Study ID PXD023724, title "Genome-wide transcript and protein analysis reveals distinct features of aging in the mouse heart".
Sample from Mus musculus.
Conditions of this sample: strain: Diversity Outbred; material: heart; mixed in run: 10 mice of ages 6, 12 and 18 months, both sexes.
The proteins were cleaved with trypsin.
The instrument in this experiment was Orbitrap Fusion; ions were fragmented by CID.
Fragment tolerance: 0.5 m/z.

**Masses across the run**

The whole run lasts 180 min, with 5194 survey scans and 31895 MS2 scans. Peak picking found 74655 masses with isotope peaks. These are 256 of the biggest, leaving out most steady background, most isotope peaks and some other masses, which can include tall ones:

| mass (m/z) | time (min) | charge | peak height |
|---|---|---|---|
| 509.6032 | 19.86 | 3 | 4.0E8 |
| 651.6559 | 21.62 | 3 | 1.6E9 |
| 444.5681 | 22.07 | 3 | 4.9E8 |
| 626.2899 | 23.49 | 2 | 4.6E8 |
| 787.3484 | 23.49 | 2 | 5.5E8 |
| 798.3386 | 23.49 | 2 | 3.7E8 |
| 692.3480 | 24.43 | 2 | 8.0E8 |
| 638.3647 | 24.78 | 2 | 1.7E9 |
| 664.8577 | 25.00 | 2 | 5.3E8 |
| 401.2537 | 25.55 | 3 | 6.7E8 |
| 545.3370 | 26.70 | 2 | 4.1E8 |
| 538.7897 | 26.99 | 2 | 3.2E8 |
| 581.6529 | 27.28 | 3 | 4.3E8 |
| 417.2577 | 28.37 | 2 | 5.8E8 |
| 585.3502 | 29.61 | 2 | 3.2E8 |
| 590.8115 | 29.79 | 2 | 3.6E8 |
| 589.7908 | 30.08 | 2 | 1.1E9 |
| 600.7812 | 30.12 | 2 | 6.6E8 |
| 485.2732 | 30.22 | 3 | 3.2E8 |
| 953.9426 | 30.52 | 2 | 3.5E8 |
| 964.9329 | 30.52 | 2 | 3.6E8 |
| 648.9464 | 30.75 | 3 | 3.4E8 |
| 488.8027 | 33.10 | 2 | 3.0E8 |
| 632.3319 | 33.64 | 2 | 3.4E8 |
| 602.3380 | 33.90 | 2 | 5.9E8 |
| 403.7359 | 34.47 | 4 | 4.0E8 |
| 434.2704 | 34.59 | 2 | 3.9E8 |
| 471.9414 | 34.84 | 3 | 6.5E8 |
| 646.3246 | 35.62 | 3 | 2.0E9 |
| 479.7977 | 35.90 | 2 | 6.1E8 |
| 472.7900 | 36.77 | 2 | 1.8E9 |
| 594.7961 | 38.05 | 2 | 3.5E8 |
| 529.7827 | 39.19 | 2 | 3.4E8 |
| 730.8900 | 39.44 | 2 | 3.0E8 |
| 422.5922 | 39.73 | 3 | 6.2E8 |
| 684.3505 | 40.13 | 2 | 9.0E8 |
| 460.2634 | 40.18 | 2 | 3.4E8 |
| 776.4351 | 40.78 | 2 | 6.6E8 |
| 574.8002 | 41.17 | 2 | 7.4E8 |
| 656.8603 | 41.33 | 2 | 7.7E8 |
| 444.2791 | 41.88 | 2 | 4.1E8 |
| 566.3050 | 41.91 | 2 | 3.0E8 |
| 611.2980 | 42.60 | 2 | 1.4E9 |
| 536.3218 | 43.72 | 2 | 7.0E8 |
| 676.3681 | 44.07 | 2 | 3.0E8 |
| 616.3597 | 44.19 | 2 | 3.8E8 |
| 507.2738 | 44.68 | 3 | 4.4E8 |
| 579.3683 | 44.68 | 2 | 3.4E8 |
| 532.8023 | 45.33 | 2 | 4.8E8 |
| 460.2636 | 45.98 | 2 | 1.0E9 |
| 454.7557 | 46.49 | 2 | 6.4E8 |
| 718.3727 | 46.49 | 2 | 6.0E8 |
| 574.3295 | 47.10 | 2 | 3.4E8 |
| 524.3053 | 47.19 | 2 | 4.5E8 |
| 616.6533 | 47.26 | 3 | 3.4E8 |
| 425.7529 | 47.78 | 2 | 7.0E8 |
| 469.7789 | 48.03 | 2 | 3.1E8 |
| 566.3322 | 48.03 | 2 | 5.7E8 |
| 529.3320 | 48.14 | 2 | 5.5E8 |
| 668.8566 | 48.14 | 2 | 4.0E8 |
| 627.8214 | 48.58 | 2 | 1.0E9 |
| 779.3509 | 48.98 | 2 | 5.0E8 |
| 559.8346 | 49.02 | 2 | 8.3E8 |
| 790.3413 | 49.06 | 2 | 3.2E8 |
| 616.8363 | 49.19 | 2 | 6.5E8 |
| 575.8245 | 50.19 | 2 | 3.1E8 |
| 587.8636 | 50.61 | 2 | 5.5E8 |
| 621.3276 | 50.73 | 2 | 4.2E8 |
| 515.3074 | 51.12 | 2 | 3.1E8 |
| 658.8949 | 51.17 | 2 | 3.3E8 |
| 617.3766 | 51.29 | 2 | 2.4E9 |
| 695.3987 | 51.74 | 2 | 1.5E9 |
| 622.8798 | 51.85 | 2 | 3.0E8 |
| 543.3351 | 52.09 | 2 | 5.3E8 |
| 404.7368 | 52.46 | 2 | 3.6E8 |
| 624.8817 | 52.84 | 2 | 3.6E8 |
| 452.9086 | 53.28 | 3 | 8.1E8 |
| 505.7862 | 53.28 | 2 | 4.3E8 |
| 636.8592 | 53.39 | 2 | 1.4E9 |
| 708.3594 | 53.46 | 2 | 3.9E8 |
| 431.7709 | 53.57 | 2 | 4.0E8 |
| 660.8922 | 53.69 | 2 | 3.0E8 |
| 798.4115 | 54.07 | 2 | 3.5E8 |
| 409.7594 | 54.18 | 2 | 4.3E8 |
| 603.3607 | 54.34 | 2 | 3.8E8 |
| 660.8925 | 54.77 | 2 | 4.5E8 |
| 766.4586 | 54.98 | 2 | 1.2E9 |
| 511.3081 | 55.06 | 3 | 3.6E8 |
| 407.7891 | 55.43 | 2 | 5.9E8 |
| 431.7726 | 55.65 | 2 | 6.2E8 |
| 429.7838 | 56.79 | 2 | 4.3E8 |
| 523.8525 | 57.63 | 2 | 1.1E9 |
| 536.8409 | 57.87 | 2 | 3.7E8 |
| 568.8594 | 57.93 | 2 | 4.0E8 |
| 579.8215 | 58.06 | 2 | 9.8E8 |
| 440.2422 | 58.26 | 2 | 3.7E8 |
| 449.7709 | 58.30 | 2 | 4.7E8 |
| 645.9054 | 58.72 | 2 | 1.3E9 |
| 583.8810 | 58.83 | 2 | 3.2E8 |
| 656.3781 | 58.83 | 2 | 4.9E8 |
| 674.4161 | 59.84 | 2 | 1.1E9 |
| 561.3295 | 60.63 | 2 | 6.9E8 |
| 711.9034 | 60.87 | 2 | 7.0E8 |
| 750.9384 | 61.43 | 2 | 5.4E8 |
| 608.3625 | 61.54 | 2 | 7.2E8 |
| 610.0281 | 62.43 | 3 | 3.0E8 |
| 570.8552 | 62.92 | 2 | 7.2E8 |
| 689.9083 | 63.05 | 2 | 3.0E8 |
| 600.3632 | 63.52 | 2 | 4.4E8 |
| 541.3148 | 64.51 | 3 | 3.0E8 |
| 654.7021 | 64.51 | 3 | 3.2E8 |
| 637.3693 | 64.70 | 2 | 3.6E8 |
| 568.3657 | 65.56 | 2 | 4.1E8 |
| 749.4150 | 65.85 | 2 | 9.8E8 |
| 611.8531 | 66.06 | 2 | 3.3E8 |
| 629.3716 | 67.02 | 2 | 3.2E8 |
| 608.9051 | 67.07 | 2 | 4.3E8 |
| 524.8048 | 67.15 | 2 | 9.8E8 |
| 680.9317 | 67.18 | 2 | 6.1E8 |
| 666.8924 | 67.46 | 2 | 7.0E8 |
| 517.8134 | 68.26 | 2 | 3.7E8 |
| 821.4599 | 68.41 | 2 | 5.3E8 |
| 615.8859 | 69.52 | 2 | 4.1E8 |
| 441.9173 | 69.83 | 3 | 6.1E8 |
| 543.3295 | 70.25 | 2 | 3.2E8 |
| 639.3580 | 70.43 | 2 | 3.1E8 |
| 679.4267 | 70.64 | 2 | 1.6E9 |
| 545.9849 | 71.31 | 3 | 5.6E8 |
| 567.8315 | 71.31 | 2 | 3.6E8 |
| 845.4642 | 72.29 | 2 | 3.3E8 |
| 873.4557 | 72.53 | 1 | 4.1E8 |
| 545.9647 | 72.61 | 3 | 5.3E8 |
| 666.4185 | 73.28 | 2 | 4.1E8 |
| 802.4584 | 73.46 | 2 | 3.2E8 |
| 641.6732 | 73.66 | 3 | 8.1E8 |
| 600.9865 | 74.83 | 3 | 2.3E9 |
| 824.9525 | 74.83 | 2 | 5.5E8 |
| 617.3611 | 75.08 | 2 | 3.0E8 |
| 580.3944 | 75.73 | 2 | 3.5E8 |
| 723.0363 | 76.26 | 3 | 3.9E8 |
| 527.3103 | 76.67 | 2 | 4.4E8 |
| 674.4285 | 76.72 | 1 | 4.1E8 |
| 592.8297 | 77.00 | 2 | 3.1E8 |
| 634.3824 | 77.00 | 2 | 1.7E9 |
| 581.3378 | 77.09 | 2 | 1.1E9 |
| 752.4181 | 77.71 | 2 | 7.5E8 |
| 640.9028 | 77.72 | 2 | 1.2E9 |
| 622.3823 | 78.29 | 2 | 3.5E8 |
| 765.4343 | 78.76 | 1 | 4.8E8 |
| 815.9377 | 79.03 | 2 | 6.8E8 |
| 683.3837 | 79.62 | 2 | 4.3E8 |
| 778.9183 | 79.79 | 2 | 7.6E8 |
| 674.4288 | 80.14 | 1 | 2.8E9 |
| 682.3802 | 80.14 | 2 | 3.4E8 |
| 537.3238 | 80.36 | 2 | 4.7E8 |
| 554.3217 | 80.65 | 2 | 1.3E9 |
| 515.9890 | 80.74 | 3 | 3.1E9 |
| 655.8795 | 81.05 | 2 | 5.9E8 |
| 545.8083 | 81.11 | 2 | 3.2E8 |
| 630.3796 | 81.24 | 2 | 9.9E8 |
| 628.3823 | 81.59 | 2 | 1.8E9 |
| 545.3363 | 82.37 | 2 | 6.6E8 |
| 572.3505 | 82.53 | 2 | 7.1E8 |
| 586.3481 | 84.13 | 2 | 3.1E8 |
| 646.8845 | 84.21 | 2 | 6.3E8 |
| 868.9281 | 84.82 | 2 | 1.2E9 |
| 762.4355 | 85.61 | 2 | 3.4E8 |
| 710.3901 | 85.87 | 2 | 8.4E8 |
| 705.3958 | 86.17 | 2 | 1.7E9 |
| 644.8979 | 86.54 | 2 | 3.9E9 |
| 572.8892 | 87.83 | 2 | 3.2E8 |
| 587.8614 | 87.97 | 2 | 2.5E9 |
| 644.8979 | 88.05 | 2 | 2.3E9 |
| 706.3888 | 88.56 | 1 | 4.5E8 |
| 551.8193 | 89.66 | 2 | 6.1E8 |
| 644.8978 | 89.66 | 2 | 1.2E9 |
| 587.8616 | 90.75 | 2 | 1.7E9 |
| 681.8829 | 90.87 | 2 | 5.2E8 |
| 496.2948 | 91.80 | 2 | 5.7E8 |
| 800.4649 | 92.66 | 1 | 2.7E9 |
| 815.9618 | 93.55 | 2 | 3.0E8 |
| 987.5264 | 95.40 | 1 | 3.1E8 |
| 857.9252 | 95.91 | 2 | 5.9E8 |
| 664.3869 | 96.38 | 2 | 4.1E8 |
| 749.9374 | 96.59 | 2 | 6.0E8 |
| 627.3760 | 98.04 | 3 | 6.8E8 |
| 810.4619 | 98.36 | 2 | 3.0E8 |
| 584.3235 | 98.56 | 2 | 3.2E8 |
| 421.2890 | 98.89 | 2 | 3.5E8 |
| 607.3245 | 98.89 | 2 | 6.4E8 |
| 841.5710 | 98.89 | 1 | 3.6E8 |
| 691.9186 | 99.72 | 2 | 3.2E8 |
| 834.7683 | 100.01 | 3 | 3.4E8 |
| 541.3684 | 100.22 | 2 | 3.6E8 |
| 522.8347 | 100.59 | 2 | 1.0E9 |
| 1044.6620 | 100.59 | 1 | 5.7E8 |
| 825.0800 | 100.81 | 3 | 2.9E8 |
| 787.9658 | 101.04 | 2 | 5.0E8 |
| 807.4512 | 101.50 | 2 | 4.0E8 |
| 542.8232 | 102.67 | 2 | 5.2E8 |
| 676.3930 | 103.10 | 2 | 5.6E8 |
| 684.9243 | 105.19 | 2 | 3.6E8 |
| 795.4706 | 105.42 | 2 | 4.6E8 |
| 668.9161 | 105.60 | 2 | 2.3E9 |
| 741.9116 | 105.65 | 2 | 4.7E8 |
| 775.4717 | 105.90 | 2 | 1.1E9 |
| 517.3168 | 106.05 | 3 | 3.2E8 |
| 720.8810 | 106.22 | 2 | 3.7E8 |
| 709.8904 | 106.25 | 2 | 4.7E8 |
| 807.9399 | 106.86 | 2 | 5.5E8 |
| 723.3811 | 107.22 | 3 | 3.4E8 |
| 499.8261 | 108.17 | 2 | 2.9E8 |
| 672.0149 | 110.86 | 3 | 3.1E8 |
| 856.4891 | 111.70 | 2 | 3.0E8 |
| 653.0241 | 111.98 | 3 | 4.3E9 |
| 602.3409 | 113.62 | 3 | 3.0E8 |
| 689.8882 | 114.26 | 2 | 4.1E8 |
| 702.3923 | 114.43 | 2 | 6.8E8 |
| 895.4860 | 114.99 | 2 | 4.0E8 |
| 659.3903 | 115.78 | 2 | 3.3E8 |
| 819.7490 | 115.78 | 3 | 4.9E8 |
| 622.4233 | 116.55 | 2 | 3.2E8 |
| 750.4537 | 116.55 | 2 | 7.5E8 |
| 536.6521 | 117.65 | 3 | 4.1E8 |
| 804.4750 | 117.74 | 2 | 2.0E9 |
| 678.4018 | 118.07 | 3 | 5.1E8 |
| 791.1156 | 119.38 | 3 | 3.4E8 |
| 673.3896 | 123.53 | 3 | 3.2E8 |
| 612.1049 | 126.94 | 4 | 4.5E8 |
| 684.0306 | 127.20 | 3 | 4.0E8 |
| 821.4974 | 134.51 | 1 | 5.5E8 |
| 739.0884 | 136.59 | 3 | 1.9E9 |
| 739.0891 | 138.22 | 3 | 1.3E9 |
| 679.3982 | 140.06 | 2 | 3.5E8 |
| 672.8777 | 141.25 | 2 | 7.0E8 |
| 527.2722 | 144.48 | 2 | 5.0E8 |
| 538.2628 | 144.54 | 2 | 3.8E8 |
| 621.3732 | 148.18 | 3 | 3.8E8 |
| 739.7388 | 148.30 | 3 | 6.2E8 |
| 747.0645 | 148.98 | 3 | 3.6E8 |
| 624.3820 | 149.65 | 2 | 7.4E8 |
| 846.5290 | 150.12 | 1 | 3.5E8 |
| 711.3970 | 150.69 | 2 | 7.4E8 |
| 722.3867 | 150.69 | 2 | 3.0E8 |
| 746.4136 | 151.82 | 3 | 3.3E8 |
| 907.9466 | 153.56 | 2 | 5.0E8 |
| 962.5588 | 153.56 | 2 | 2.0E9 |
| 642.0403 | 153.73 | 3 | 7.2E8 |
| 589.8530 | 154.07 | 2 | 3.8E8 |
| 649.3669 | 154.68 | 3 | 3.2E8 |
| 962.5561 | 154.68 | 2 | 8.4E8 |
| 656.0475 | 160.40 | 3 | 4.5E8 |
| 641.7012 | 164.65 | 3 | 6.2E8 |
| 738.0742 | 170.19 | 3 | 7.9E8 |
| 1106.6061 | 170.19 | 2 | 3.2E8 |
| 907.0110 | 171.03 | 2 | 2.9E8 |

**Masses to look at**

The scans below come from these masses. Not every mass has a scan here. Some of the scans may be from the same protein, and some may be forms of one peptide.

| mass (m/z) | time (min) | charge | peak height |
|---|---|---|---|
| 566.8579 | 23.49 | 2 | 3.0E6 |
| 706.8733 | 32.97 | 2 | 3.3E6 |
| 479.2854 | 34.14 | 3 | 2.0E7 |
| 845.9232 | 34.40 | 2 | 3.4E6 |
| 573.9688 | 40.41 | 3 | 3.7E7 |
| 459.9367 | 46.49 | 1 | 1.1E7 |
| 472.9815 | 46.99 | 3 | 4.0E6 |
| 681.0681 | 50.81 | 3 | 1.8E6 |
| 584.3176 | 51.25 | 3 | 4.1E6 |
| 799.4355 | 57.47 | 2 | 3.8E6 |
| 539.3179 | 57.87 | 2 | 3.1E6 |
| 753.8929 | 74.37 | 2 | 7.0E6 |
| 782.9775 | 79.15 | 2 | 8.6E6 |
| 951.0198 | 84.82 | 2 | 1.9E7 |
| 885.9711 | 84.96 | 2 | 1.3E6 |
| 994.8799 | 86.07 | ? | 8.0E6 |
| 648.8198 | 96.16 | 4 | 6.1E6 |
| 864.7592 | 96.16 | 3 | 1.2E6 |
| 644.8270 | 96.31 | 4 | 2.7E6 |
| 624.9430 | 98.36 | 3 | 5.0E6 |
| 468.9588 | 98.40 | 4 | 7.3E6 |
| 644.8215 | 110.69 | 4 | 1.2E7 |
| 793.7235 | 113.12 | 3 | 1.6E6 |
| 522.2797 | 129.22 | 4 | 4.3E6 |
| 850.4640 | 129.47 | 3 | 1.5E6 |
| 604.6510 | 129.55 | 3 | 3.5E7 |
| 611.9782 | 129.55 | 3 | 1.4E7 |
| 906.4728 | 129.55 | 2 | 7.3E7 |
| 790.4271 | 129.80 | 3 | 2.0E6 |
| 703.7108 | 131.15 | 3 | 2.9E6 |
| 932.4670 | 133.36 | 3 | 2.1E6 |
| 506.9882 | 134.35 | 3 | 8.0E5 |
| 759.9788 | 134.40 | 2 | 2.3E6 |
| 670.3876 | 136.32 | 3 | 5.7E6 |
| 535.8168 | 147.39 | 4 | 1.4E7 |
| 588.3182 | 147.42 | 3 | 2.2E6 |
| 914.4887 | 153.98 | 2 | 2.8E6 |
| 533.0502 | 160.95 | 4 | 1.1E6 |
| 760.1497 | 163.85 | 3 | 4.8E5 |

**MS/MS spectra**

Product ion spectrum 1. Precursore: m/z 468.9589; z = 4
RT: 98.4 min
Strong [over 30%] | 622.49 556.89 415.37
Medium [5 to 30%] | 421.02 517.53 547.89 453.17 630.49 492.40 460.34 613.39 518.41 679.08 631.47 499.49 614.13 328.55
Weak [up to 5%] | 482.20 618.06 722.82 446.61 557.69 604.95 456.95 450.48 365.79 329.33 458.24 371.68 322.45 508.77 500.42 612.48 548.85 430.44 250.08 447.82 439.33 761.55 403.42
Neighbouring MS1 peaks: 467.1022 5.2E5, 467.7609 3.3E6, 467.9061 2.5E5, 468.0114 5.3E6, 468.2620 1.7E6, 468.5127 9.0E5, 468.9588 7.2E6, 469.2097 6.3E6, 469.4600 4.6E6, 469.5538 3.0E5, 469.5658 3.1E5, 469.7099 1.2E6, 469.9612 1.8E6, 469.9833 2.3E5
Interpretation: (tmt)-VTSLMEGC(cam)DYQFR with a calcium ion in place of two protons (+37.947 Da) (unlocalised), fairly confident
From: Titin (Ttn, A2ASS6)
Peaks accounted for:
y2	322.45
b2	430.44
y3	450.48
y7^2	492.40
b3-18	499.49
b3-18 13C	500.42
b3	517.53
b3 13C	518.41
y8-18^2	547.89
y8^2	556.89
b4-18	612.48
y4	613.39
y9^2	622.49
b4	630.49
b4 13C	631.47
y10^2	679.08
b5	761.55

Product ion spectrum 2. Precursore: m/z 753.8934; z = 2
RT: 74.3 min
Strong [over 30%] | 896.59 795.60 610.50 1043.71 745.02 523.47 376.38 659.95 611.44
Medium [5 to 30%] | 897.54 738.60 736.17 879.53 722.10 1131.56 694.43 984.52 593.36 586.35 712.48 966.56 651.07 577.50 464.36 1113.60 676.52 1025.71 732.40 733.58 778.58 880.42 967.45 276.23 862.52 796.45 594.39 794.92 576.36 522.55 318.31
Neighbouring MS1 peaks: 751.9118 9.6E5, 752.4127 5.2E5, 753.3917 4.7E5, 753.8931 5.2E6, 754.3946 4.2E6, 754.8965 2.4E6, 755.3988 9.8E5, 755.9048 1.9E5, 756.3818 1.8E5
Interpretation: TSFQFTGQSFK(tmt), confident
From: Titin (Ttn, A2ASS6)
Peaks accounted for:
b3-18	318.31
y1	376.38
b4	464.36
y7^2	522.55
y2	523.47
y8-18^2	577.50
y8^2	586.35
b5-18	593.36
y3	610.50
y9-18^2	651.07
y9^2	659.95
b6-18	694.43
b6	712.48
y4	738.60
precursor-18^2	745.02
y5-17	778.58
y5	795.60
y5 13C	796.45
b8-18	879.53
b8-18 13C	880.42
y6	896.59
b8	897.54
b9-18	966.56
b9-18 13C	967.45
b9	984.52
y7-18	1025.71
y7	1043.71
b10-18	1113.60
b10	1131.56

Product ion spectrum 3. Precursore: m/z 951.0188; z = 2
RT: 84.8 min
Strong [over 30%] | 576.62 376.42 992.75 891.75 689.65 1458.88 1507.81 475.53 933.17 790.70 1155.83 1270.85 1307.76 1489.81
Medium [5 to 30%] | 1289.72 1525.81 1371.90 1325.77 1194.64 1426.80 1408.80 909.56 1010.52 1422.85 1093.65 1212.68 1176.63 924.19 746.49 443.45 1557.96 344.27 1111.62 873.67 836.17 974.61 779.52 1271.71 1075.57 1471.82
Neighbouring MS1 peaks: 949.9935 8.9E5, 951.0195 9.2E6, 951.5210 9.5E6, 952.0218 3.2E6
Interpretation: TEIVSTDYTTTLTVK(tmt), confident
From: Titin (Ttn, A2ASS6)
Peaks accounted for:
b3	344.27
y1	376.42
b4	443.45
y2	475.53
y3	576.62
y4	689.65
b7	746.49
y12^2	779.52
y5	790.70
y13^2	836.17
y6-18	873.67
y6	891.75
b8	909.56
y7	992.75
b9	1010.52
b10-18	1093.65
b10	1111.62
y8	1155.83
b11-18	1194.64
b11	1212.68
y9	1270.85
y9 13C	1271.71
b12-18	1307.76
b12	1325.77
y10	1371.90
b13-18	1408.80
b13	1426.80
y11	1458.88
b14-18	1507.81
b14	1525.81
y12	1557.96

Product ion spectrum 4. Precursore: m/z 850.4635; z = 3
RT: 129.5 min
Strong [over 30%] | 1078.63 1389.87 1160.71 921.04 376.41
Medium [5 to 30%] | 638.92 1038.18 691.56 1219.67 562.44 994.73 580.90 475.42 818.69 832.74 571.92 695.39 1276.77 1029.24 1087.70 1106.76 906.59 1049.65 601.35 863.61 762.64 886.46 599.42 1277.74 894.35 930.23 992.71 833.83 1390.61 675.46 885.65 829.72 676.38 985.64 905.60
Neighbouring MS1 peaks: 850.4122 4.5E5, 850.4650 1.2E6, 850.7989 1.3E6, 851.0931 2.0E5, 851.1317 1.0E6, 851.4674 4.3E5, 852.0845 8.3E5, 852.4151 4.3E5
Interpretation: (tmt)-VLAEN(deam)EYGIGLPAETAESVK(tmt), fairly confident
From: Titin (Ttn, A2ASS6)
Peaks accounted for:
y1	376.41
y2	475.42
y3	562.44
y9^2	580.90
b10^2	638.92
y4	691.56
b11^2	695.39
y5	762.64
y14^2	832.74
y6	863.61
b15-18^2	885.65
b6	886.46
b16-18^2	921.04
b16^2	930.23
b17-18^2	985.64
y7	992.71
b17^2	994.73
b18-18^2	1029.24
b18^2	1038.18
b7	1049.65
b19-18^2 or a8	1078.63
b19^2	1087.70
b8	1106.76
y9	1160.71
b9	1219.67
b10	1276.77
b10 13C	1277.74
b11	1389.87

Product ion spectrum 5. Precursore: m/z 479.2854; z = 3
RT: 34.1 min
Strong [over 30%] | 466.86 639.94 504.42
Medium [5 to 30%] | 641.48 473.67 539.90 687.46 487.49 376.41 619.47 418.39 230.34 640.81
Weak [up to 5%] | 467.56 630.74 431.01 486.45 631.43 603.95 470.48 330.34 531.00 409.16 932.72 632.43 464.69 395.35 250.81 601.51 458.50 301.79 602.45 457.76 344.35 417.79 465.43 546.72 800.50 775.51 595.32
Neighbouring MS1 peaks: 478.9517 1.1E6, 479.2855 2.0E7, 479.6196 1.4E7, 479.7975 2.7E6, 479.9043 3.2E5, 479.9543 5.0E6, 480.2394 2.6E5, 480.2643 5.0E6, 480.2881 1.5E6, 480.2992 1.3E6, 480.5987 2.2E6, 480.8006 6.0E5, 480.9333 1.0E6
Interpretation: (tmt)-NRFGIDQK(tmt), confident
From: Titin (Ttn, A2ASS6)
Peaks accounted for:
b2^2	250.81
b1	344.35
y1	376.41
y5^2	395.35
b6^2	466.86
precursor-18^3	473.67
y2-18	486.45
y2-17	487.49
y2	504.42
b7^2	531.00
y3-18	601.51
y3	619.47
b4-17	687.46
b6	932.72

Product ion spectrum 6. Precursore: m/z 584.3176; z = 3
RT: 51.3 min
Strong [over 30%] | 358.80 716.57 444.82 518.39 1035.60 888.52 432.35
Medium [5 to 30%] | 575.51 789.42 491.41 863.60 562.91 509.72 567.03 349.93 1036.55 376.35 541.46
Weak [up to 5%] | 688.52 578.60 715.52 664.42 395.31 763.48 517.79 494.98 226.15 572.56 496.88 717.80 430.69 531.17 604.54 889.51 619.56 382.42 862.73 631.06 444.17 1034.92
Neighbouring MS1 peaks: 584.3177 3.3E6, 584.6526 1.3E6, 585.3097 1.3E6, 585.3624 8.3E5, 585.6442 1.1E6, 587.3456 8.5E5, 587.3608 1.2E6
Interpretation: (tmt)-NTETNVFPQDK(tmt), confident
From: Leukemia inhibitory factor receptor (Lifr, P42703)
Peaks accounted for:
y4^2	358.80
y1	376.35
b5^2	395.31
y5^2	432.35
b6^2	444.82
y2	491.41
b7^2	518.39
b8^2	567.03
y3	619.56
b9^2	631.06
b10^2	688.52
y4	716.57
b5	789.42
y5	863.60
b6	888.52
b6 13C	889.51
b7	1035.60
b7 13C	1036.55

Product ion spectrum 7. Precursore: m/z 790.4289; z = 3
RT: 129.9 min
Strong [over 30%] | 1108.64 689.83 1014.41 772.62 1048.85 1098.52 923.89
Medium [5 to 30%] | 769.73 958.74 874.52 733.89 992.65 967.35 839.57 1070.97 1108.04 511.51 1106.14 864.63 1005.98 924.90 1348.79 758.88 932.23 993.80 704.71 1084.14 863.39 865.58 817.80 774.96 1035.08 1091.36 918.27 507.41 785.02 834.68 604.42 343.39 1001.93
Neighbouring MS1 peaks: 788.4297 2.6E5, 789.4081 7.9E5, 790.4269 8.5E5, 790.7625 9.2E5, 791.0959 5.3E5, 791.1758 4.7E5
Interpretation: (tmt)-INTSAFELNEREIVSYVR, confident
From: Titin (Ttn, A2ASS6)
Peaks accounted for:
b1	343.39
y8^2	511.51
y11^2	689.83
b12^2	817.80
b6	863.39
b14^2	923.89
b15^2	967.35
b7	992.65
b7 13C	993.80
y17^2	1014.41
b16^2	1048.85
b17^2	1098.52
b10	1348.79

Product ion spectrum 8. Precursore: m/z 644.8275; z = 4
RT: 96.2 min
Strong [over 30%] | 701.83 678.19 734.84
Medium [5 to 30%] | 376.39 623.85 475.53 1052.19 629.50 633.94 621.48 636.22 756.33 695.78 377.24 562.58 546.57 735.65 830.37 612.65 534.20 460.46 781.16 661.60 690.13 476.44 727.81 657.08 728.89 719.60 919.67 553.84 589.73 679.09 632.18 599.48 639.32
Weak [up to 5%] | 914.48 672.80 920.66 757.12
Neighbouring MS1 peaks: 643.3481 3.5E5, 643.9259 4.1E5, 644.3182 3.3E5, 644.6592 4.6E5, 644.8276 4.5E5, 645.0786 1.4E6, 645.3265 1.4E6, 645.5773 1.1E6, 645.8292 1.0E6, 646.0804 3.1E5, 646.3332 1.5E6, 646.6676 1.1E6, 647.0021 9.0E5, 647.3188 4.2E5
Interpretation: (tmt)-VM(ox)AENEFGVGVPTETSDAVK(tmt), carrying a sodium ion in place of a proton (+21.982 Da) at an undetermined site, fairly confident
From: Titin (Ttn, A2ASS6)
Peaks accounted for:
y1	376.39
y2	475.53
b2	476.44
y3	546.57
b8^2	562.58
y4	661.60
y11^2	678.19
b11^2	690.13
y12^2	727.81
y13^2	756.33
b6	919.67
b6 13C	920.66

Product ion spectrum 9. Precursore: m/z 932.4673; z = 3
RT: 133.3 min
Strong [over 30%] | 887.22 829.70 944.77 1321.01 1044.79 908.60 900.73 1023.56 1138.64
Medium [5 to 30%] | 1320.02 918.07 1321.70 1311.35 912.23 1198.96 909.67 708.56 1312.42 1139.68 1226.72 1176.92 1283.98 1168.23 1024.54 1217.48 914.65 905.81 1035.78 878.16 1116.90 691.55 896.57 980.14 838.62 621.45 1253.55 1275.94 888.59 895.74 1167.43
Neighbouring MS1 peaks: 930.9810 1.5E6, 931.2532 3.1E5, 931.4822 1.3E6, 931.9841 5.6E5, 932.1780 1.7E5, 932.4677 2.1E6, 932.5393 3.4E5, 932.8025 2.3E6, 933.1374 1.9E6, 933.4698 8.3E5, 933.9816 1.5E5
Interpretation: (tmt)-GLYQLTINSVTTDDDAEYTVVAR + a sodium ion in place of a proton (+21.982 Da) (site open), tentative
From: Titin (Ttn, A2ASS6), if the peptide is right
Peaks accounted for:
b4	691.55
y6	708.56
b13^2	829.70
b14-18^2	878.16
b14^2	887.22
b6-17	888.59
b6	905.81
y8	908.60
y8 13C	909.67
b15^2	944.77
b16^2	980.14
y9	1023.56
y9 13C	1024.54
b17-18^2	1035.78
b17^2	1044.79
y10	1138.64
y10 13C	1139.68
b19-18^2	1167.43
b19^2	1176.92
y21^2	1198.96
b21^2	1275.94
b22^2	1311.35

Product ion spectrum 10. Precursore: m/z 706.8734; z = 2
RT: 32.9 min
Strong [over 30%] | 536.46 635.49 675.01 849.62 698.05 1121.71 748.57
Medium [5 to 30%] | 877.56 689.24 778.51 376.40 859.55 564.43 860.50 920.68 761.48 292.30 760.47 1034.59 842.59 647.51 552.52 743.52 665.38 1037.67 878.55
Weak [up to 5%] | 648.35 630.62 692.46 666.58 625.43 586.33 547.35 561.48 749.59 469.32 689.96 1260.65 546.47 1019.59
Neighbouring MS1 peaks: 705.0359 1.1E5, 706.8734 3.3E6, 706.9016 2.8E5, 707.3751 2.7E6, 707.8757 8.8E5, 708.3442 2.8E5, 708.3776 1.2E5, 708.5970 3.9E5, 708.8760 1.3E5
Interpretation: YQSNATLVC(cam)K(tmt), confident
From: Titin (Ttn, A2ASS6)
Peaks accounted for:
b2	292.30
y1	376.40
y2	536.46
b5-18	546.47
b5-17	547.35
y8-18^2	552.52
y8^2	561.48
b5	564.43
y9^2	625.43
y3	635.49
b6-18	647.51
b6	665.38
precursor-18^2	698.05
y4	748.57
y4 13C	749.59
b7-18	760.47
b7-17	761.48
b7	778.51
y5	849.62
b8-18	859.55
b8	877.56
b8 13C	878.55
y6	920.68
b9-18	1019.59
y7	1034.59
b9	1037.67
y8	1121.71

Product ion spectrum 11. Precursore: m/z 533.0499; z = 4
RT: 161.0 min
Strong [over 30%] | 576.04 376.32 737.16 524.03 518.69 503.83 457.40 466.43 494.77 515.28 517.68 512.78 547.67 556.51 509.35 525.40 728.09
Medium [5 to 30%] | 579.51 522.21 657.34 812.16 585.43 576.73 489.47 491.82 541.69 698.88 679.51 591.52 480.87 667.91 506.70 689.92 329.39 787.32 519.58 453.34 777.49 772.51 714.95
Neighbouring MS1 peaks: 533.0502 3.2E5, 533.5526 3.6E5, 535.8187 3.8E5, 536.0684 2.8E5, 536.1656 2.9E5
Interpretation: (tmt)-INVTDSLDLTTLSIK(tmt) + a calcium ion in place of two protons (+37.947 Da) (site open), fairly confident
From: Titin (Ttn, A2ASS6)
Peaks accounted for:
y1	376.32
b2	457.40
y2	489.47
b3	556.51
y3	576.73
y8^2	579.51
b4	657.34
y10^2	679.51
y11^2	737.16
b5	772.51
b12^2	777.49
b13-18^2	812.16

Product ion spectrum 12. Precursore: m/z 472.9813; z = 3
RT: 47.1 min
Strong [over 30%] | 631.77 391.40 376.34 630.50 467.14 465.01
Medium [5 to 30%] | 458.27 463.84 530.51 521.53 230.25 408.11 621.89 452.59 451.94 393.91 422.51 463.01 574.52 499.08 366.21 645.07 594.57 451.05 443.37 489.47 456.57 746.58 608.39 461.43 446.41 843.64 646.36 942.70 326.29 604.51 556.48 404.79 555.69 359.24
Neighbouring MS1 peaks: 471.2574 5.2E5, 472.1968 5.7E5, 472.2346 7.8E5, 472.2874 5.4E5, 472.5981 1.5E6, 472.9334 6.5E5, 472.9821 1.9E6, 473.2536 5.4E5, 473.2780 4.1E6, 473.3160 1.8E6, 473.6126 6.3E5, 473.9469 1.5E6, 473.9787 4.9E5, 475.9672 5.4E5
Interpretation: (tmt)-VRGTSLVVK(tmt), fairly confident
From: Titin (Ttn, A2ASS6)
Peaks accounted for:
y1-17	359.24
b5^2	366.21
y1	376.34
b6^2	422.51
b7-18^2	463.01
b8^2	521.53
y3-18	556.48
y3	574.52
b6	843.64
b7	942.70

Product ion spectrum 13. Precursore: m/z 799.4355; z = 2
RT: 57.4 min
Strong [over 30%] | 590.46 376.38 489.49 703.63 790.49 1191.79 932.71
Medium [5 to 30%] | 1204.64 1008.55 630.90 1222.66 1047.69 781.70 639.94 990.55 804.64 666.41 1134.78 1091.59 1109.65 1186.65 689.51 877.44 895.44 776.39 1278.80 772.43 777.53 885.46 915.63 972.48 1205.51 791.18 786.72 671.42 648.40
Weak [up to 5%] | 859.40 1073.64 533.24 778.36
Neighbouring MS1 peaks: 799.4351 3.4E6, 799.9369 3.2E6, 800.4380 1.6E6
Interpretation: YGVSGSDQTLTIK(tmt), confident
From: Titin (Ttn, A2ASS6)
Peaks accounted for:
y1	376.38
y2	489.49
b6-18	533.24
y3	590.46
y10^2	639.94
b7-18	648.40
b7	666.41
y11^2	689.51
y4	703.63
b8-18	776.39
y5-18	786.72
precursor-18^2	790.49
y5	804.64
b9-18	877.44
b9	895.44
y6-17	915.63
y6	932.71
b10-18	990.55
b10	1008.55
y7	1047.69
b11-18	1091.59
b11	1109.65
y8	1134.78
y9	1191.79
b12-18	1204.64
b12-18 13C	1205.51
b12	1222.66
y10	1278.80

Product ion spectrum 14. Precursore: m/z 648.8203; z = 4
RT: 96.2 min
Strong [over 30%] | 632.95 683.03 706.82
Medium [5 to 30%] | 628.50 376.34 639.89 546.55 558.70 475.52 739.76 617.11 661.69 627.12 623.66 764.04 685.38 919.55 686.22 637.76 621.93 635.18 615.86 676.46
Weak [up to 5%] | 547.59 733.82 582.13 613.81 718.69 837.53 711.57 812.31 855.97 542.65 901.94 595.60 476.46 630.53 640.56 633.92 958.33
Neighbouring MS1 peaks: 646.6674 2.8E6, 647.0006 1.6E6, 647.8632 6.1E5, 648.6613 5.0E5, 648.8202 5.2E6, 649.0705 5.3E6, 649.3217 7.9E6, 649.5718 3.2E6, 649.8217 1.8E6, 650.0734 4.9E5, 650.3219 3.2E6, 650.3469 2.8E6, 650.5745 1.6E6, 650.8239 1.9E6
Compared with scan 8, the neutral mass is about 15.97 Da heavier. The peaks in common include scan 8's b6, y1, y2, y3 and y4. Shifted by that mass, divided by the ion's charge: scan 8's y13^2 to 764.04.
Interpretation: (tmt)-VM(ox)AENEFGVGVPTETSDAVK(tmt) + a calcium ion in place of two protons (+37.947 Da) (site open), fairly confident
From: Titin (Ttn, A2ASS6)
Peaks accounted for:
y1	376.34
y2	475.52
y3	546.55
b10^2	640.56
y4	661.69
b4	676.46
y13^2	764.04
y14^2	837.53
b6	919.55

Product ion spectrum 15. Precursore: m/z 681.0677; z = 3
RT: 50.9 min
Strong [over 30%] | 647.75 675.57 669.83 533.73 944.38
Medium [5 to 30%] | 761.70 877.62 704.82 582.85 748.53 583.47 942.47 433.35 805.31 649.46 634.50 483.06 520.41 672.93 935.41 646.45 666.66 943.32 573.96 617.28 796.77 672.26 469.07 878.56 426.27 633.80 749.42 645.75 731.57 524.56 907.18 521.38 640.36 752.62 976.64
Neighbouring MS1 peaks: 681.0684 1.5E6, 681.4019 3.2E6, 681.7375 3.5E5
Interpretation: (tmt)-K(tmt)YTLTVENNSGK(tmt), confident
From: Titin (Ttn, A2ASS6)
Peaks accounted for:
y2	433.35
b4^2	483.06
y3	520.41
y3 13C	521.38
b5^2	533.73
b6-18^2	573.96
y4	634.50
y10^2	646.45
b7^2	647.75
b8^2	704.82
y5	748.53
y5 13C	749.42
b9-18^2	752.62
b9^2	761.70
b10^2	805.31
y6	877.62
y6 13C	878.56
y7	976.64

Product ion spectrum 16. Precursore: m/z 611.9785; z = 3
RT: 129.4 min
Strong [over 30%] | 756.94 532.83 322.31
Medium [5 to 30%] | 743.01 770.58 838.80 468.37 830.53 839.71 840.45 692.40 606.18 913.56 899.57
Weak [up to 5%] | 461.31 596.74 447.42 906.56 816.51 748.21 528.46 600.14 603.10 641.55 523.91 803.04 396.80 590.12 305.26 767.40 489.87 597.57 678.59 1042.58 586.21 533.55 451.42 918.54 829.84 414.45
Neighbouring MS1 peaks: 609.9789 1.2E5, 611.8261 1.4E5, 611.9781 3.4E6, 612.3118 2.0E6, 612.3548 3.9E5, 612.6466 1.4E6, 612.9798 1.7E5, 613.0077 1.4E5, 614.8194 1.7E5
Interpretation: (tmt)-ALNLEEGIEYEFR + a sodium ion in place of a proton (+21.982 Da) (site open), fairly confident
From: Titin (Ttn, A2ASS6)
Peaks accounted for:
y2-17	305.26
y2	322.31
b2	414.45
b6^2	461.31
b7^2	489.87
y8-18^2	523.91
b3	528.46
y8^2	532.83
b4	641.55
b10^2	692.40
b11^2	756.94
y12^2	767.40
b5	770.58
b12^2	830.53
y7	913.56

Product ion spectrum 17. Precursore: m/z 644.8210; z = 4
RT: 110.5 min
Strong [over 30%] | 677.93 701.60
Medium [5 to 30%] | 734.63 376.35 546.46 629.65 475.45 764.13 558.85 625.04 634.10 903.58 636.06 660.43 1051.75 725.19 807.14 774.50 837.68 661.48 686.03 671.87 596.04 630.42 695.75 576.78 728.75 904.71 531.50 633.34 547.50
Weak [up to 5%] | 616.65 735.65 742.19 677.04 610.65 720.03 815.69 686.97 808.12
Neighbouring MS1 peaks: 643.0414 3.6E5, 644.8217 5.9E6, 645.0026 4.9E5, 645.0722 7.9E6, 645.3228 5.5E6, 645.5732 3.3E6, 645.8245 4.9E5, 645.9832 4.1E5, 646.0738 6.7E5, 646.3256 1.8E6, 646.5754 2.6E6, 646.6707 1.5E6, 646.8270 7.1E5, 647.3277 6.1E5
Relative to scan 14, the neutral mass is about 16.00 Da lighter. The peaks in common include scan 14's y1, y2, y3, y4, y13^2 and y14^2. Moved by the same mass: that scan's b4 to 660.43, b6 to 903.58.
Interpretation: (tmt)-VMAENEFGVGVPTETSDAVK(tmt) plus a calcium ion in place of two protons (+37.947 Da), site not determined, fairly confident
From: Titin (Ttn, A2ASS6)
Peaks accounted for:
y1	376.35
y2	475.45
b3	531.50
y3	546.46
y3 13C	547.50
b4	660.43
y4	661.48
y11-18^2	677.04
y11^2	686.03
y13^2	764.13
b5	774.50
y14^2	837.68
b6	903.58
b6 13C	904.71
b18^2	1051.75

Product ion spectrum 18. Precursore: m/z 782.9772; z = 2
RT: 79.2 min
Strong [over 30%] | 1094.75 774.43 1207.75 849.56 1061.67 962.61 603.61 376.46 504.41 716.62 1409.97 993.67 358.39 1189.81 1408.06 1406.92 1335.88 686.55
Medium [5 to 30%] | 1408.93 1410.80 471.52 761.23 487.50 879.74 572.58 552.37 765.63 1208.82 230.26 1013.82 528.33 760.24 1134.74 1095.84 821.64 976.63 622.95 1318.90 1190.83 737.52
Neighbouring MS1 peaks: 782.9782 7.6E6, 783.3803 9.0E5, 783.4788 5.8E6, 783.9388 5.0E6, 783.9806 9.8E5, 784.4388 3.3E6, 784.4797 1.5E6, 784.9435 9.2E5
Interpretation: (tmt)-QITNYIVQK(tmt), confident
From: Titin (Ttn, A2ASS6)
Peaks accounted for:
b1	358.39
y1	376.46
b2	471.52
y2-17	487.50
y2	504.41
b3	572.58
y3	603.61
b4	686.55
y4	716.62
precursor-18^2	774.43
a5	821.64
b5	849.56
y5	879.74
b6	962.61
y6-17	976.63
y6	993.67
b7	1061.67
y7	1094.75
y7 13C	1095.84
b8	1189.81
b8 13C	1190.83
y8	1207.75
y8 13C	1208.82

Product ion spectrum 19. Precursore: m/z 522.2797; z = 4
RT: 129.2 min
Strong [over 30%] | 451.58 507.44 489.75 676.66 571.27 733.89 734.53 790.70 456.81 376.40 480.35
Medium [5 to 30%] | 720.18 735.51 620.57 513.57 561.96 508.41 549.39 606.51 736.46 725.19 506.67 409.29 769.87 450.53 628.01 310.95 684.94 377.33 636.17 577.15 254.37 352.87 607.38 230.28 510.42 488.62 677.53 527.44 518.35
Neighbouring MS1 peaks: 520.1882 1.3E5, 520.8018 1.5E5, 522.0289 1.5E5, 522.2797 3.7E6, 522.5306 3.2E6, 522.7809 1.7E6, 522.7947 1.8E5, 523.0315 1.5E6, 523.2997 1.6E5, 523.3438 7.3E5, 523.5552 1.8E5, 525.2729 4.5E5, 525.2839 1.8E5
Interpretation: (tmt)-YGVGEPLESAPVLMK(tmt) with a calcium ion in place of two protons (+37.947 Da); the site is not settled, fairly confident
From: Titin (Ttn, A2ASS6)
Peaks accounted for:
y2^2	254.37
y3^2	310.95
y1	376.40
y1 13C	377.33
y2	507.44
y2 13C	508.41
b3	549.39
y8^2	571.27
b4	606.51
b4 13C	607.38
y3	620.57
y9^2	628.01
b10^2	636.17
y10^2	676.66
b12-18^2	725.19
b12^2	733.89
y12^2	769.87
b13^2	790.70

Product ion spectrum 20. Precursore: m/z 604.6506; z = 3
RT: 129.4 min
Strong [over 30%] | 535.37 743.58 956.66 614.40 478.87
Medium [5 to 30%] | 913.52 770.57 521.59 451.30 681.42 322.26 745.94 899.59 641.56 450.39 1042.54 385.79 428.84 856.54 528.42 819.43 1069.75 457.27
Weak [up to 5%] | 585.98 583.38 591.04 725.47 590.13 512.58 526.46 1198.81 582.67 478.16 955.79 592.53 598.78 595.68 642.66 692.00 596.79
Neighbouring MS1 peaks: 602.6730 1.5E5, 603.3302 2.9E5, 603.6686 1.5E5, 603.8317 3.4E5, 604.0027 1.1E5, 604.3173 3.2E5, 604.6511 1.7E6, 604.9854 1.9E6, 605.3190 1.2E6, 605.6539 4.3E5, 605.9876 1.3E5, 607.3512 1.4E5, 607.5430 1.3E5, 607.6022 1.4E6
Relative to scan 16, the neutral mass is about 21.98 Da lighter. Shared peaks include that scan's b3, b4, b5, y2 and y7. Moved by the same mass, divided by the ion's charge: that scan's b6^2 to 450.39, b7^2 to 478.87, b10^2 to 681.42, b11^2 to 745.94, b12^2 to 819.43.
Interpretation: (tmt)-ALNLEEGIEYEFR, confident
From: Titin (Ttn, A2ASS6)
Peaks accounted for:
y2	322.26
b5^2	385.79
y6^2	428.84
b6^2	450.39
y3	451.30
y7^2	457.27
b7^2	478.87
b8-18^2	526.46
b3	528.42
b8^2	535.37
b9-18^2	591.04
precursor-18^3	598.78
y4	614.40
b4	641.56
b4 13C	642.66
b10^2	681.42
y5-18	725.47
y5	743.58
b11^2	745.94
b5	770.57
b12^2	819.43
y6	856.54
b6	899.59
y7	913.52
b7	956.66
y8	1042.54
b8	1069.75
b9	1198.81

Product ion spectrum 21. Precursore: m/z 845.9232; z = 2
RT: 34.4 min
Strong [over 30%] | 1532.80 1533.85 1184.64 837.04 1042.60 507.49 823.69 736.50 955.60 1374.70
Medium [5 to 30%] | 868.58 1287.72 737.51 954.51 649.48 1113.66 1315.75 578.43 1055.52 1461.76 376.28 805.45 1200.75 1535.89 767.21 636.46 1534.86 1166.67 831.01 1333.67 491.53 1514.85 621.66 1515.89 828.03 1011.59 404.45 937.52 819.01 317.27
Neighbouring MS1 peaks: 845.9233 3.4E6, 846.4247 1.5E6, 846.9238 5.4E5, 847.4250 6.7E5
Interpretation: (tmt)-SSSSASSMTEMK(tmt), confident
From: Titin (Ttn, A2ASS6)
Peaks accounted for:
b1	317.27
a2 or y1	376.28
b2	404.45
b3	491.53
y2	507.49
b4	578.43
y3	636.46
b5	649.48
b6	736.50
y4	737.51
b7-18	805.45
b7	823.69
precursor-18^2	837.04
y5	868.58
y6-18 or b8-17	937.52
b8	954.51
y6	955.60
y7	1042.60
b9	1055.52
y8	1113.66
b10-18	1166.67
b10	1184.64
y9	1200.75
y10	1287.72
b11	1315.75
y11	1374.70

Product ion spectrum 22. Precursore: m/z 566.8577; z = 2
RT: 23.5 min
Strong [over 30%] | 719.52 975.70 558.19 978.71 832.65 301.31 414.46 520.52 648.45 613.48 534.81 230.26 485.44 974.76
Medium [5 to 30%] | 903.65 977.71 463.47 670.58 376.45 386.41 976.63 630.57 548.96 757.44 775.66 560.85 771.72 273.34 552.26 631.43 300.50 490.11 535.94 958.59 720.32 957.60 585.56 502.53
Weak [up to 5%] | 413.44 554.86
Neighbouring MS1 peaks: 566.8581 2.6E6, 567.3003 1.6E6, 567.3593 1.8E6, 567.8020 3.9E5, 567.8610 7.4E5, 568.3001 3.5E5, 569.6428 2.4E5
Interpretation: (tmt)-AIAQGSK(tmt), confident
From: Titin (Ttn, A2ASS6)
Peaks accounted for:
a1	273.34
b1	301.31
y1	376.45
a2	386.41
b2	414.46
y2	463.47
b3	485.44
y3-18	502.53
y3	520.52
precursor-18^2	558.19
a4	585.56
b4	613.48
y4-18	630.57
y4	648.45
b5	670.58
y5	719.52
b6	757.44
y6	832.65

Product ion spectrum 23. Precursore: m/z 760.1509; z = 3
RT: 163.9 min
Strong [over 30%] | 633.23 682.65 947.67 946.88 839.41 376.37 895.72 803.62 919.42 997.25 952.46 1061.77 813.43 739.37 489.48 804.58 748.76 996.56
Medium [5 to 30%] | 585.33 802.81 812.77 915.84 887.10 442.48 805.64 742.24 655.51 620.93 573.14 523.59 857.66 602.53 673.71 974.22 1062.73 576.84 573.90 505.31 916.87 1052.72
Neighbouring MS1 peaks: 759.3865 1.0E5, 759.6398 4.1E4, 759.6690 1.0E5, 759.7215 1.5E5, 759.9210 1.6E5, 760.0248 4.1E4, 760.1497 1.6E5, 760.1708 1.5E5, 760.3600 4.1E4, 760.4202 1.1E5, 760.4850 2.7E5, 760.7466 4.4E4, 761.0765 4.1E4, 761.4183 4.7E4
Interpretation: (tmt)-PDK(tmt)PTGPIVIEALLK(tmt), confident
From: Titin (Ttn, A2ASS6)
Peaks accounted for:
y1	376.37
b2	442.48
y2	489.48
b7^2	576.84
y3	602.53
b8^2	633.23
y4	673.71
b9^2	682.65
b10^2	739.37
y5	802.81
b11^2	803.62
b12^2	839.41
b13^2	895.72
y6	915.84
y6 13C	916.87
y13^2	919.42
b14^2	952.46

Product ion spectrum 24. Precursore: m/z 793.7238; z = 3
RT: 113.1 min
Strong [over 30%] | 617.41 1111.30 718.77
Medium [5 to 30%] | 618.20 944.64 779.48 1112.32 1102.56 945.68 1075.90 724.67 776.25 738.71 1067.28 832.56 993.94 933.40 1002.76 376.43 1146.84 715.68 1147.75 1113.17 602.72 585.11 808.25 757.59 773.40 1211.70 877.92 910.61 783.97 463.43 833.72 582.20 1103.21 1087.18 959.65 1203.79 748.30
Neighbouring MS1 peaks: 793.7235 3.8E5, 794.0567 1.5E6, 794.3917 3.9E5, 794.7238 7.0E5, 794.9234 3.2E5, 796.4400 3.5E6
Interpretation: (tmt)-NTATVLDSDGSYFMYSK(tmt) and a sodium ion in place of a proton (+21.982 Da), position not fixed by the fragments, fairly confident
From: Igh protein (Igh, Q58E56)
Peaks accounted for:
y1	376.43
y2	463.43
b9^2	585.11
b4	617.41
y10^2	718.77
b12^2	738.71
y4	757.59
y11^2	776.25
y12^2	832.56
b7	944.64
b7 13C	945.68
b16^2	1002.76
y8	1211.70

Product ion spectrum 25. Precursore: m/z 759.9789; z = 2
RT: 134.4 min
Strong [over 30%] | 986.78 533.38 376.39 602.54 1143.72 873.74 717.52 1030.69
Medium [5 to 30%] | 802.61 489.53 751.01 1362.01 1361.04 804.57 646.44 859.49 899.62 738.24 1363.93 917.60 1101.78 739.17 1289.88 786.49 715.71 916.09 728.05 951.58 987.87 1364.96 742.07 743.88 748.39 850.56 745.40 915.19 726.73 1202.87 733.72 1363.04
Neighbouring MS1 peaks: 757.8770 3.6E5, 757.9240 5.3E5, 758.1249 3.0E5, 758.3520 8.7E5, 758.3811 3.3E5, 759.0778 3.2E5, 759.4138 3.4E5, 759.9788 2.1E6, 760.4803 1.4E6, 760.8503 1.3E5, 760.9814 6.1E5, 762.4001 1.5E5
Interpretation: (tmt)-STDLASILIK(tmt), confident
From: Titin (Ttn, A2ASS6)
Peaks accounted for:
y1	376.39
y2	489.53
b3	533.38
y3	602.54
b4	646.44
y4	715.71
b5	717.52
precursor-18^2	751.01
b6-18	786.49
y5	802.61
b6	804.57
y6	873.74
b7-18	899.62
b7	917.60
y7	986.78
y7 13C	987.87
b8	1030.69
y8	1101.78
b9	1143.72
y9	1202.87

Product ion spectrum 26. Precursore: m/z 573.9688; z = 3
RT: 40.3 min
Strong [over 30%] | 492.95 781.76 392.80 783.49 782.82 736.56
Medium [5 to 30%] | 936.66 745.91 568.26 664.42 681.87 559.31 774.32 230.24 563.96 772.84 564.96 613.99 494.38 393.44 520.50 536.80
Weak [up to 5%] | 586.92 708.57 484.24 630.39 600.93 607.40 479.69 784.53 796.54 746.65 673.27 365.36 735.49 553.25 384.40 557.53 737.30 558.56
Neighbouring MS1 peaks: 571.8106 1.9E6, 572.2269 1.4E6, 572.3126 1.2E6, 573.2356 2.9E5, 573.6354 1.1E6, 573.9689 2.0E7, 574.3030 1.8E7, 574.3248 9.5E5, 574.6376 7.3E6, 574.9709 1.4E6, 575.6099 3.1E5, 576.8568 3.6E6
Interpretation: no confident match

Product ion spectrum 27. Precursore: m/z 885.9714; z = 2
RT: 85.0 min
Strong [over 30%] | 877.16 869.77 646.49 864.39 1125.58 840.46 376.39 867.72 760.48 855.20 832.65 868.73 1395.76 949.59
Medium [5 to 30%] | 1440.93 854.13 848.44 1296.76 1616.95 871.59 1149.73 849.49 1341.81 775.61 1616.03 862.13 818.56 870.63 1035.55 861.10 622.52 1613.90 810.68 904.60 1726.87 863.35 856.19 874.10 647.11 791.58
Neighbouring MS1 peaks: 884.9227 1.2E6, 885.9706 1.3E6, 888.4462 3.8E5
Interpretation: (tmt)-TVTDEEMNFVK(tmt), confident
From: Ubiquitin carboxyl-terminal hydrolase 28 (Usp28, Q5I043)
Peaks accounted for:
y1	376.39
y3	622.52
b4	646.49
b5	775.61
y5	867.72
y5 13C	868.73
precursor-18^2	877.16
b6	904.60
b7	1035.55
y7	1125.58
b8	1149.73
b9	1296.76
y9	1341.81
b10	1395.76
y10	1440.93

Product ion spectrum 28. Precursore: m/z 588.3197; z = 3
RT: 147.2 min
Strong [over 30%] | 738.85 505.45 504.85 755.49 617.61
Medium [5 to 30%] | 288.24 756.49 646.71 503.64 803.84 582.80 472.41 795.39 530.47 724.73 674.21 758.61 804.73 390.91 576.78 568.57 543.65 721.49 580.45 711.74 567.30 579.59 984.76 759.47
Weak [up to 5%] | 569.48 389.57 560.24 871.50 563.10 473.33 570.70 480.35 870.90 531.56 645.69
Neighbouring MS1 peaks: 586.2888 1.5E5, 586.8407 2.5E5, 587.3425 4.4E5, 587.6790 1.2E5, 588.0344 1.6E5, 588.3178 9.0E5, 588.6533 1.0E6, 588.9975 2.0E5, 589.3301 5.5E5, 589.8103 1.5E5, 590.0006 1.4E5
Interpretation: (tmt)-LEAPDIDLDLELR with a sodium ion in place of a proton (+21.982 Da); the site is not settled, fairly confident
From: Titin (Ttn, A2ASS6)
Peaks accounted for:
y2	288.24
b2	472.41
b2 13C	473.33
b7^2	503.64
y8^2	504.85
y4	530.47
y4 13C	531.56
precursor-18^3	582.80
b9^2	617.61
y11^2	646.71
b10^2	674.21
b11^2	738.85
b5	755.49
b5 13C	756.49
y6	758.61
y6 13C	759.47
b12^2	795.39

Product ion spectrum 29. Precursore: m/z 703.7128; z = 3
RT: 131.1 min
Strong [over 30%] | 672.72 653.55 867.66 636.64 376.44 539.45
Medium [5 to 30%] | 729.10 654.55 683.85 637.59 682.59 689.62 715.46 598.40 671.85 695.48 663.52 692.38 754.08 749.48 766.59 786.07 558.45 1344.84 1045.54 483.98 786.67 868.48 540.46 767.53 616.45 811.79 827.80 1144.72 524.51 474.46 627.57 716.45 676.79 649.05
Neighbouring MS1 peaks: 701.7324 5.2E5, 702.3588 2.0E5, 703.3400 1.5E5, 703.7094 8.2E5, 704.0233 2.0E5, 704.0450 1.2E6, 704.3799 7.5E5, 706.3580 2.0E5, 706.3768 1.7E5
Interpretation: LSWTQVSNEVQALNYK(tmt), confident
From: Titin (Ttn, A2ASS6)
Peaks accounted for:
y1	376.44
y2	539.45
y2 13C	540.46
b5-18	598.40
b5	616.45
b11^2	636.64
y3	653.55
b12-18^2	663.52
b12^2	672.72
b6	715.46
b6 13C	716.45
b13^2	729.10
y4-17	749.48
y4	766.59
b14^2	786.07
y12^2	811.79
b15^2	867.66
b9	1045.54
b10	1144.72

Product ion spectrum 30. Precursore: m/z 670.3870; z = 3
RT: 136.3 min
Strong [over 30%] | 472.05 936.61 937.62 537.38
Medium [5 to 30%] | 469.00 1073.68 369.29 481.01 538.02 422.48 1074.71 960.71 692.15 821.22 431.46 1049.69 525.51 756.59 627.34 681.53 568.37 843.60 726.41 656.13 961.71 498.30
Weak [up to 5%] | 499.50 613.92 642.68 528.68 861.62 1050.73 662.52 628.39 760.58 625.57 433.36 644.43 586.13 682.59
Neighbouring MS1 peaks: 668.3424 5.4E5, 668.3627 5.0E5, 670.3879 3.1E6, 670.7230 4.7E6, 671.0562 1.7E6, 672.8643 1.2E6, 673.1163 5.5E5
Interpretation: (tmt)-SATASLTVLPLVEEPPR, confident
From: Titin (Ttn, A2ASS6)
Peaks accounted for:
y3	369.29
b7^2	431.46
y8^2	469.00
b8-18^2	472.05
b8^2	481.01
y4	498.30
y9^2	525.51
b9^2	537.38
b10^2	586.13
y11^2	625.57
y5	627.34
y5 13C	628.39
b11^2	642.68
b12^2	692.15
y6	726.41
b13^2	756.59
b6	760.58
b14^2	821.22
b7-18	843.60
b7	861.62
y8	936.61
y8 13C	937.62
b8	960.71
b8 13C	961.71
y9	1049.69
y9 13C	1050.73
b9	1073.68
b9 13C	1074.71

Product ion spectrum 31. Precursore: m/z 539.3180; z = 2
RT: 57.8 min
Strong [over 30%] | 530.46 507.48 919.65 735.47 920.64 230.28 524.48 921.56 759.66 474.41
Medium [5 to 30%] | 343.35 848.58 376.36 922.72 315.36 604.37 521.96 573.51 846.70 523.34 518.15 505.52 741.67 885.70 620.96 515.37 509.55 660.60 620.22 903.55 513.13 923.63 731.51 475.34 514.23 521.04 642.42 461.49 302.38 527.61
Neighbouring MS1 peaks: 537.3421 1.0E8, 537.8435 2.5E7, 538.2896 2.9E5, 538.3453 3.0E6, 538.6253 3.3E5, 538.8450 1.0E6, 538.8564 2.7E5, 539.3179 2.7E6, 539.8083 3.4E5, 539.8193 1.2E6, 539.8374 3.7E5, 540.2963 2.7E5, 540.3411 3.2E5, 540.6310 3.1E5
Interpretation: (tmt)-LMVSVSGR, confident
From: Titin (Ttn, A2ASS6)
Peaks accounted for:
a1	315.36
b1	343.35
b2	474.41
b2 13C	475.34
y5	505.52
precursor-18^2	530.46
b3	573.51
y6	604.37
b4-18	642.42
b4	660.60
y7	735.47
b5-18	741.67
b5	759.66
b6	846.70
b7-18	885.70
b7	903.55

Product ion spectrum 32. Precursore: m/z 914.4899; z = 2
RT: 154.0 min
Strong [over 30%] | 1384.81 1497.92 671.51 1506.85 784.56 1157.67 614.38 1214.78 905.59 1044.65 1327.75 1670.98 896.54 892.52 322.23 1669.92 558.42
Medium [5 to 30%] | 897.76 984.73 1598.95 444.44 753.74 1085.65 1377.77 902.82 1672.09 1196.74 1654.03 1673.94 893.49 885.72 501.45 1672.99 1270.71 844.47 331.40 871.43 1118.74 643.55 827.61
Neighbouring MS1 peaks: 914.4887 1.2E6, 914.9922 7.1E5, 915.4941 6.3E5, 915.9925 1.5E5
Interpretation: (tmt)-TIGGLLEATEYEFR, confident
From: Titin (Ttn, A2ASS6)
Peaks accounted for:
y2	322.23
b1	331.40
b2	444.44
b3	501.45
b4	558.42
y4	614.38
a5	643.55
b5	671.51
b6	784.56
y6	844.47
a7	885.72
precursor-18^2	905.59
b8	984.73
y8	1044.65
b9	1085.65
y9	1157.67
b10-18	1196.74
b10	1214.78
y10	1270.71
y11	1327.75
b11	1377.77
y12	1384.81
y13	1497.92
b12	1506.85
b13	1654.03

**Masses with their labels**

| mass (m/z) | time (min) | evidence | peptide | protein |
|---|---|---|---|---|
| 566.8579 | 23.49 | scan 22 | (tmt)-AIAQGSK(tmt) | Ttn |
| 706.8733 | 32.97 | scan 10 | YQSNATLVC(cam)K(tmt) | Ttn |
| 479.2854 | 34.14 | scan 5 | (tmt)-NRFGIDQK(tmt) | Ttn |
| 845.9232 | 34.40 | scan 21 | (tmt)-SSSSASSMTEMK(tmt) | Ttn |
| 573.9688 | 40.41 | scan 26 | unknown | - |
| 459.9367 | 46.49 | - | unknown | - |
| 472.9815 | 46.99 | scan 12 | (tmt)-VRGTSLVVK(tmt) | Ttn |
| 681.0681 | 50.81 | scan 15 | (tmt)-K(tmt)YTLTVENNSGK(tmt) | Ttn |
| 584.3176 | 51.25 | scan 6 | (tmt)-NTETNVFPQDK(tmt) | Lifr |
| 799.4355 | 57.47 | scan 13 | YGVSGSDQTLTIK(tmt) | Ttn |
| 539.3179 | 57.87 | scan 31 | (tmt)-LMVSVSGR | Ttn |
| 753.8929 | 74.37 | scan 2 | TSFQFTGQSFK(tmt) | Ttn |
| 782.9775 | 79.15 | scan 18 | (tmt)-QITNYIVQK(tmt) | Ttn |
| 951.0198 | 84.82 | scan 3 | TEIVSTDYTTTLTVK(tmt) | Ttn |
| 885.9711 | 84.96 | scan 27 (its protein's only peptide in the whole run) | (tmt)-TVTDEEMNFVK(tmt) | Usp28 (rests on one peptide) |
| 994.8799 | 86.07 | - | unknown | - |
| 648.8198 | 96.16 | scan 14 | (tmt)-VM(ox)AENEFGVGVPTETSDAVK(tmt) with a calcium ion in place of two protons (+37.947 Da) (unlocalised) | Ttn |
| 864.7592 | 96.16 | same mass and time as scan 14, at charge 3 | (tmt)-VM(ox)AENEFGVGVPTETSDAVK(tmt) with a calcium ion in place of two protons (+37.947 Da); the site is not settled | Ttn |
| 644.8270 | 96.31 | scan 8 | (tmt)-VM(ox)AENEFGVGVPTETSDAVK(tmt) and a sodium ion in place of a proton (+21.982 Da), position not fixed by the fragments | Ttn |
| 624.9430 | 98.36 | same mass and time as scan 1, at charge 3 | (tmt)-VTSLMEGC(cam)DYQFR plus a calcium ion in place of two protons (+37.947 Da), site not determined | Ttn |
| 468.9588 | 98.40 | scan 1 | (tmt)-VTSLMEGC(cam)DYQFR with a calcium ion in place of two protons (+37.947 Da) (unlocalised) | Ttn |
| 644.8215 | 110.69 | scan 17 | (tmt)-VMAENEFGVGVPTETSDAVK(tmt) with a calcium ion in place of two protons (+37.947 Da); the site is not settled | Ttn |
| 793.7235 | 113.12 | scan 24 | (tmt)-NTATVLDSDGSYFMYSK(tmt) + a sodium ion in place of a proton (+21.982 Da) (site open) | Igh |
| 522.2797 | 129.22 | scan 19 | (tmt)-YGVGEPLESAPVLMK(tmt) + a calcium ion in place of two protons (+37.947 Da) (site open) | Ttn |
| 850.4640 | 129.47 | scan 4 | (tmt)-VLAEN(deam)EYGIGLPAETAESVK(tmt) | Ttn |
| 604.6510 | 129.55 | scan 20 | (tmt)-ALNLEEGIEYEFR | Ttn |
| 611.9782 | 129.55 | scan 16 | (tmt)-ALNLEEGIEYEFR, carrying a sodium ion in place of a proton (+21.982 Da) at an undetermined site | Ttn |
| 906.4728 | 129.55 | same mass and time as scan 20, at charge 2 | (tmt)-ALNLEEGIEYEFR | Ttn |
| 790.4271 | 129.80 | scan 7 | (tmt)-INTSAFELNEREIVSYVR | Ttn |
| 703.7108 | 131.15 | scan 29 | LSWTQVSNEVQALNYK(tmt) | Ttn |
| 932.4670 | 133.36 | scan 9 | (tmt)-GLYQLTINSVTTDDDAEYTVVAR and a sodium ion in place of a proton (+21.982 Da), position not fixed by the fragments (only a guess) | Ttn, if the peptide is right |
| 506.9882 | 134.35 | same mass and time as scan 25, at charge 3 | (tmt)-STDLASILIK(tmt) | Ttn |
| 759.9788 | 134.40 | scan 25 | (tmt)-STDLASILIK(tmt) | Ttn |
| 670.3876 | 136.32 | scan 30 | (tmt)-SATASLTVLPLVEEPPR | Ttn |
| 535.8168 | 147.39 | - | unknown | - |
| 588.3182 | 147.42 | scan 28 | (tmt)-LEAPDIDLDLELR with a sodium ion in place of a proton (+21.982 Da); the site is not settled | Ttn |
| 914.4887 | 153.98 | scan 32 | (tmt)-TIGGLLEATEYEFR | Ttn |
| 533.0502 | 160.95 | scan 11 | (tmt)-INVTDSLDLTTLSIK(tmt) with a calcium ion in place of two protons (+37.947 Da); the site is not settled | Ttn |
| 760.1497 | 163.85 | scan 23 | (tmt)-PDK(tmt)PTGPIVIEALLK(tmt) | Ttn |

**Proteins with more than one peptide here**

- Scans 1, 2, 3, 4, 5, 7, 8, 10, 11, 12, 13, 14, 15, 16, 17, 18, 19, 20, 21, 22, 23, 25, 28, 29, 30, 31 and 32: 24 peptides of Titin (Ttn, A2ASS6). These scans cover residues 23814-23833, 24726-24738, 25065-25079, 25143-25151, 25273-25285, 25588-25602, 25978-25997, 26636-26651, 27625-27639, 28713-28722, 30214-30225, 31091-31103, 31255-31262, 32071-32079, 32280-32293, 32512-32526, 32730-32739, 32894-32901, 33125-33142, 34591-34601, 34680-34686, 34874-34886, 35005-35021 and 35057-35068 of its 35213 residues. Scan 9 may belong here too.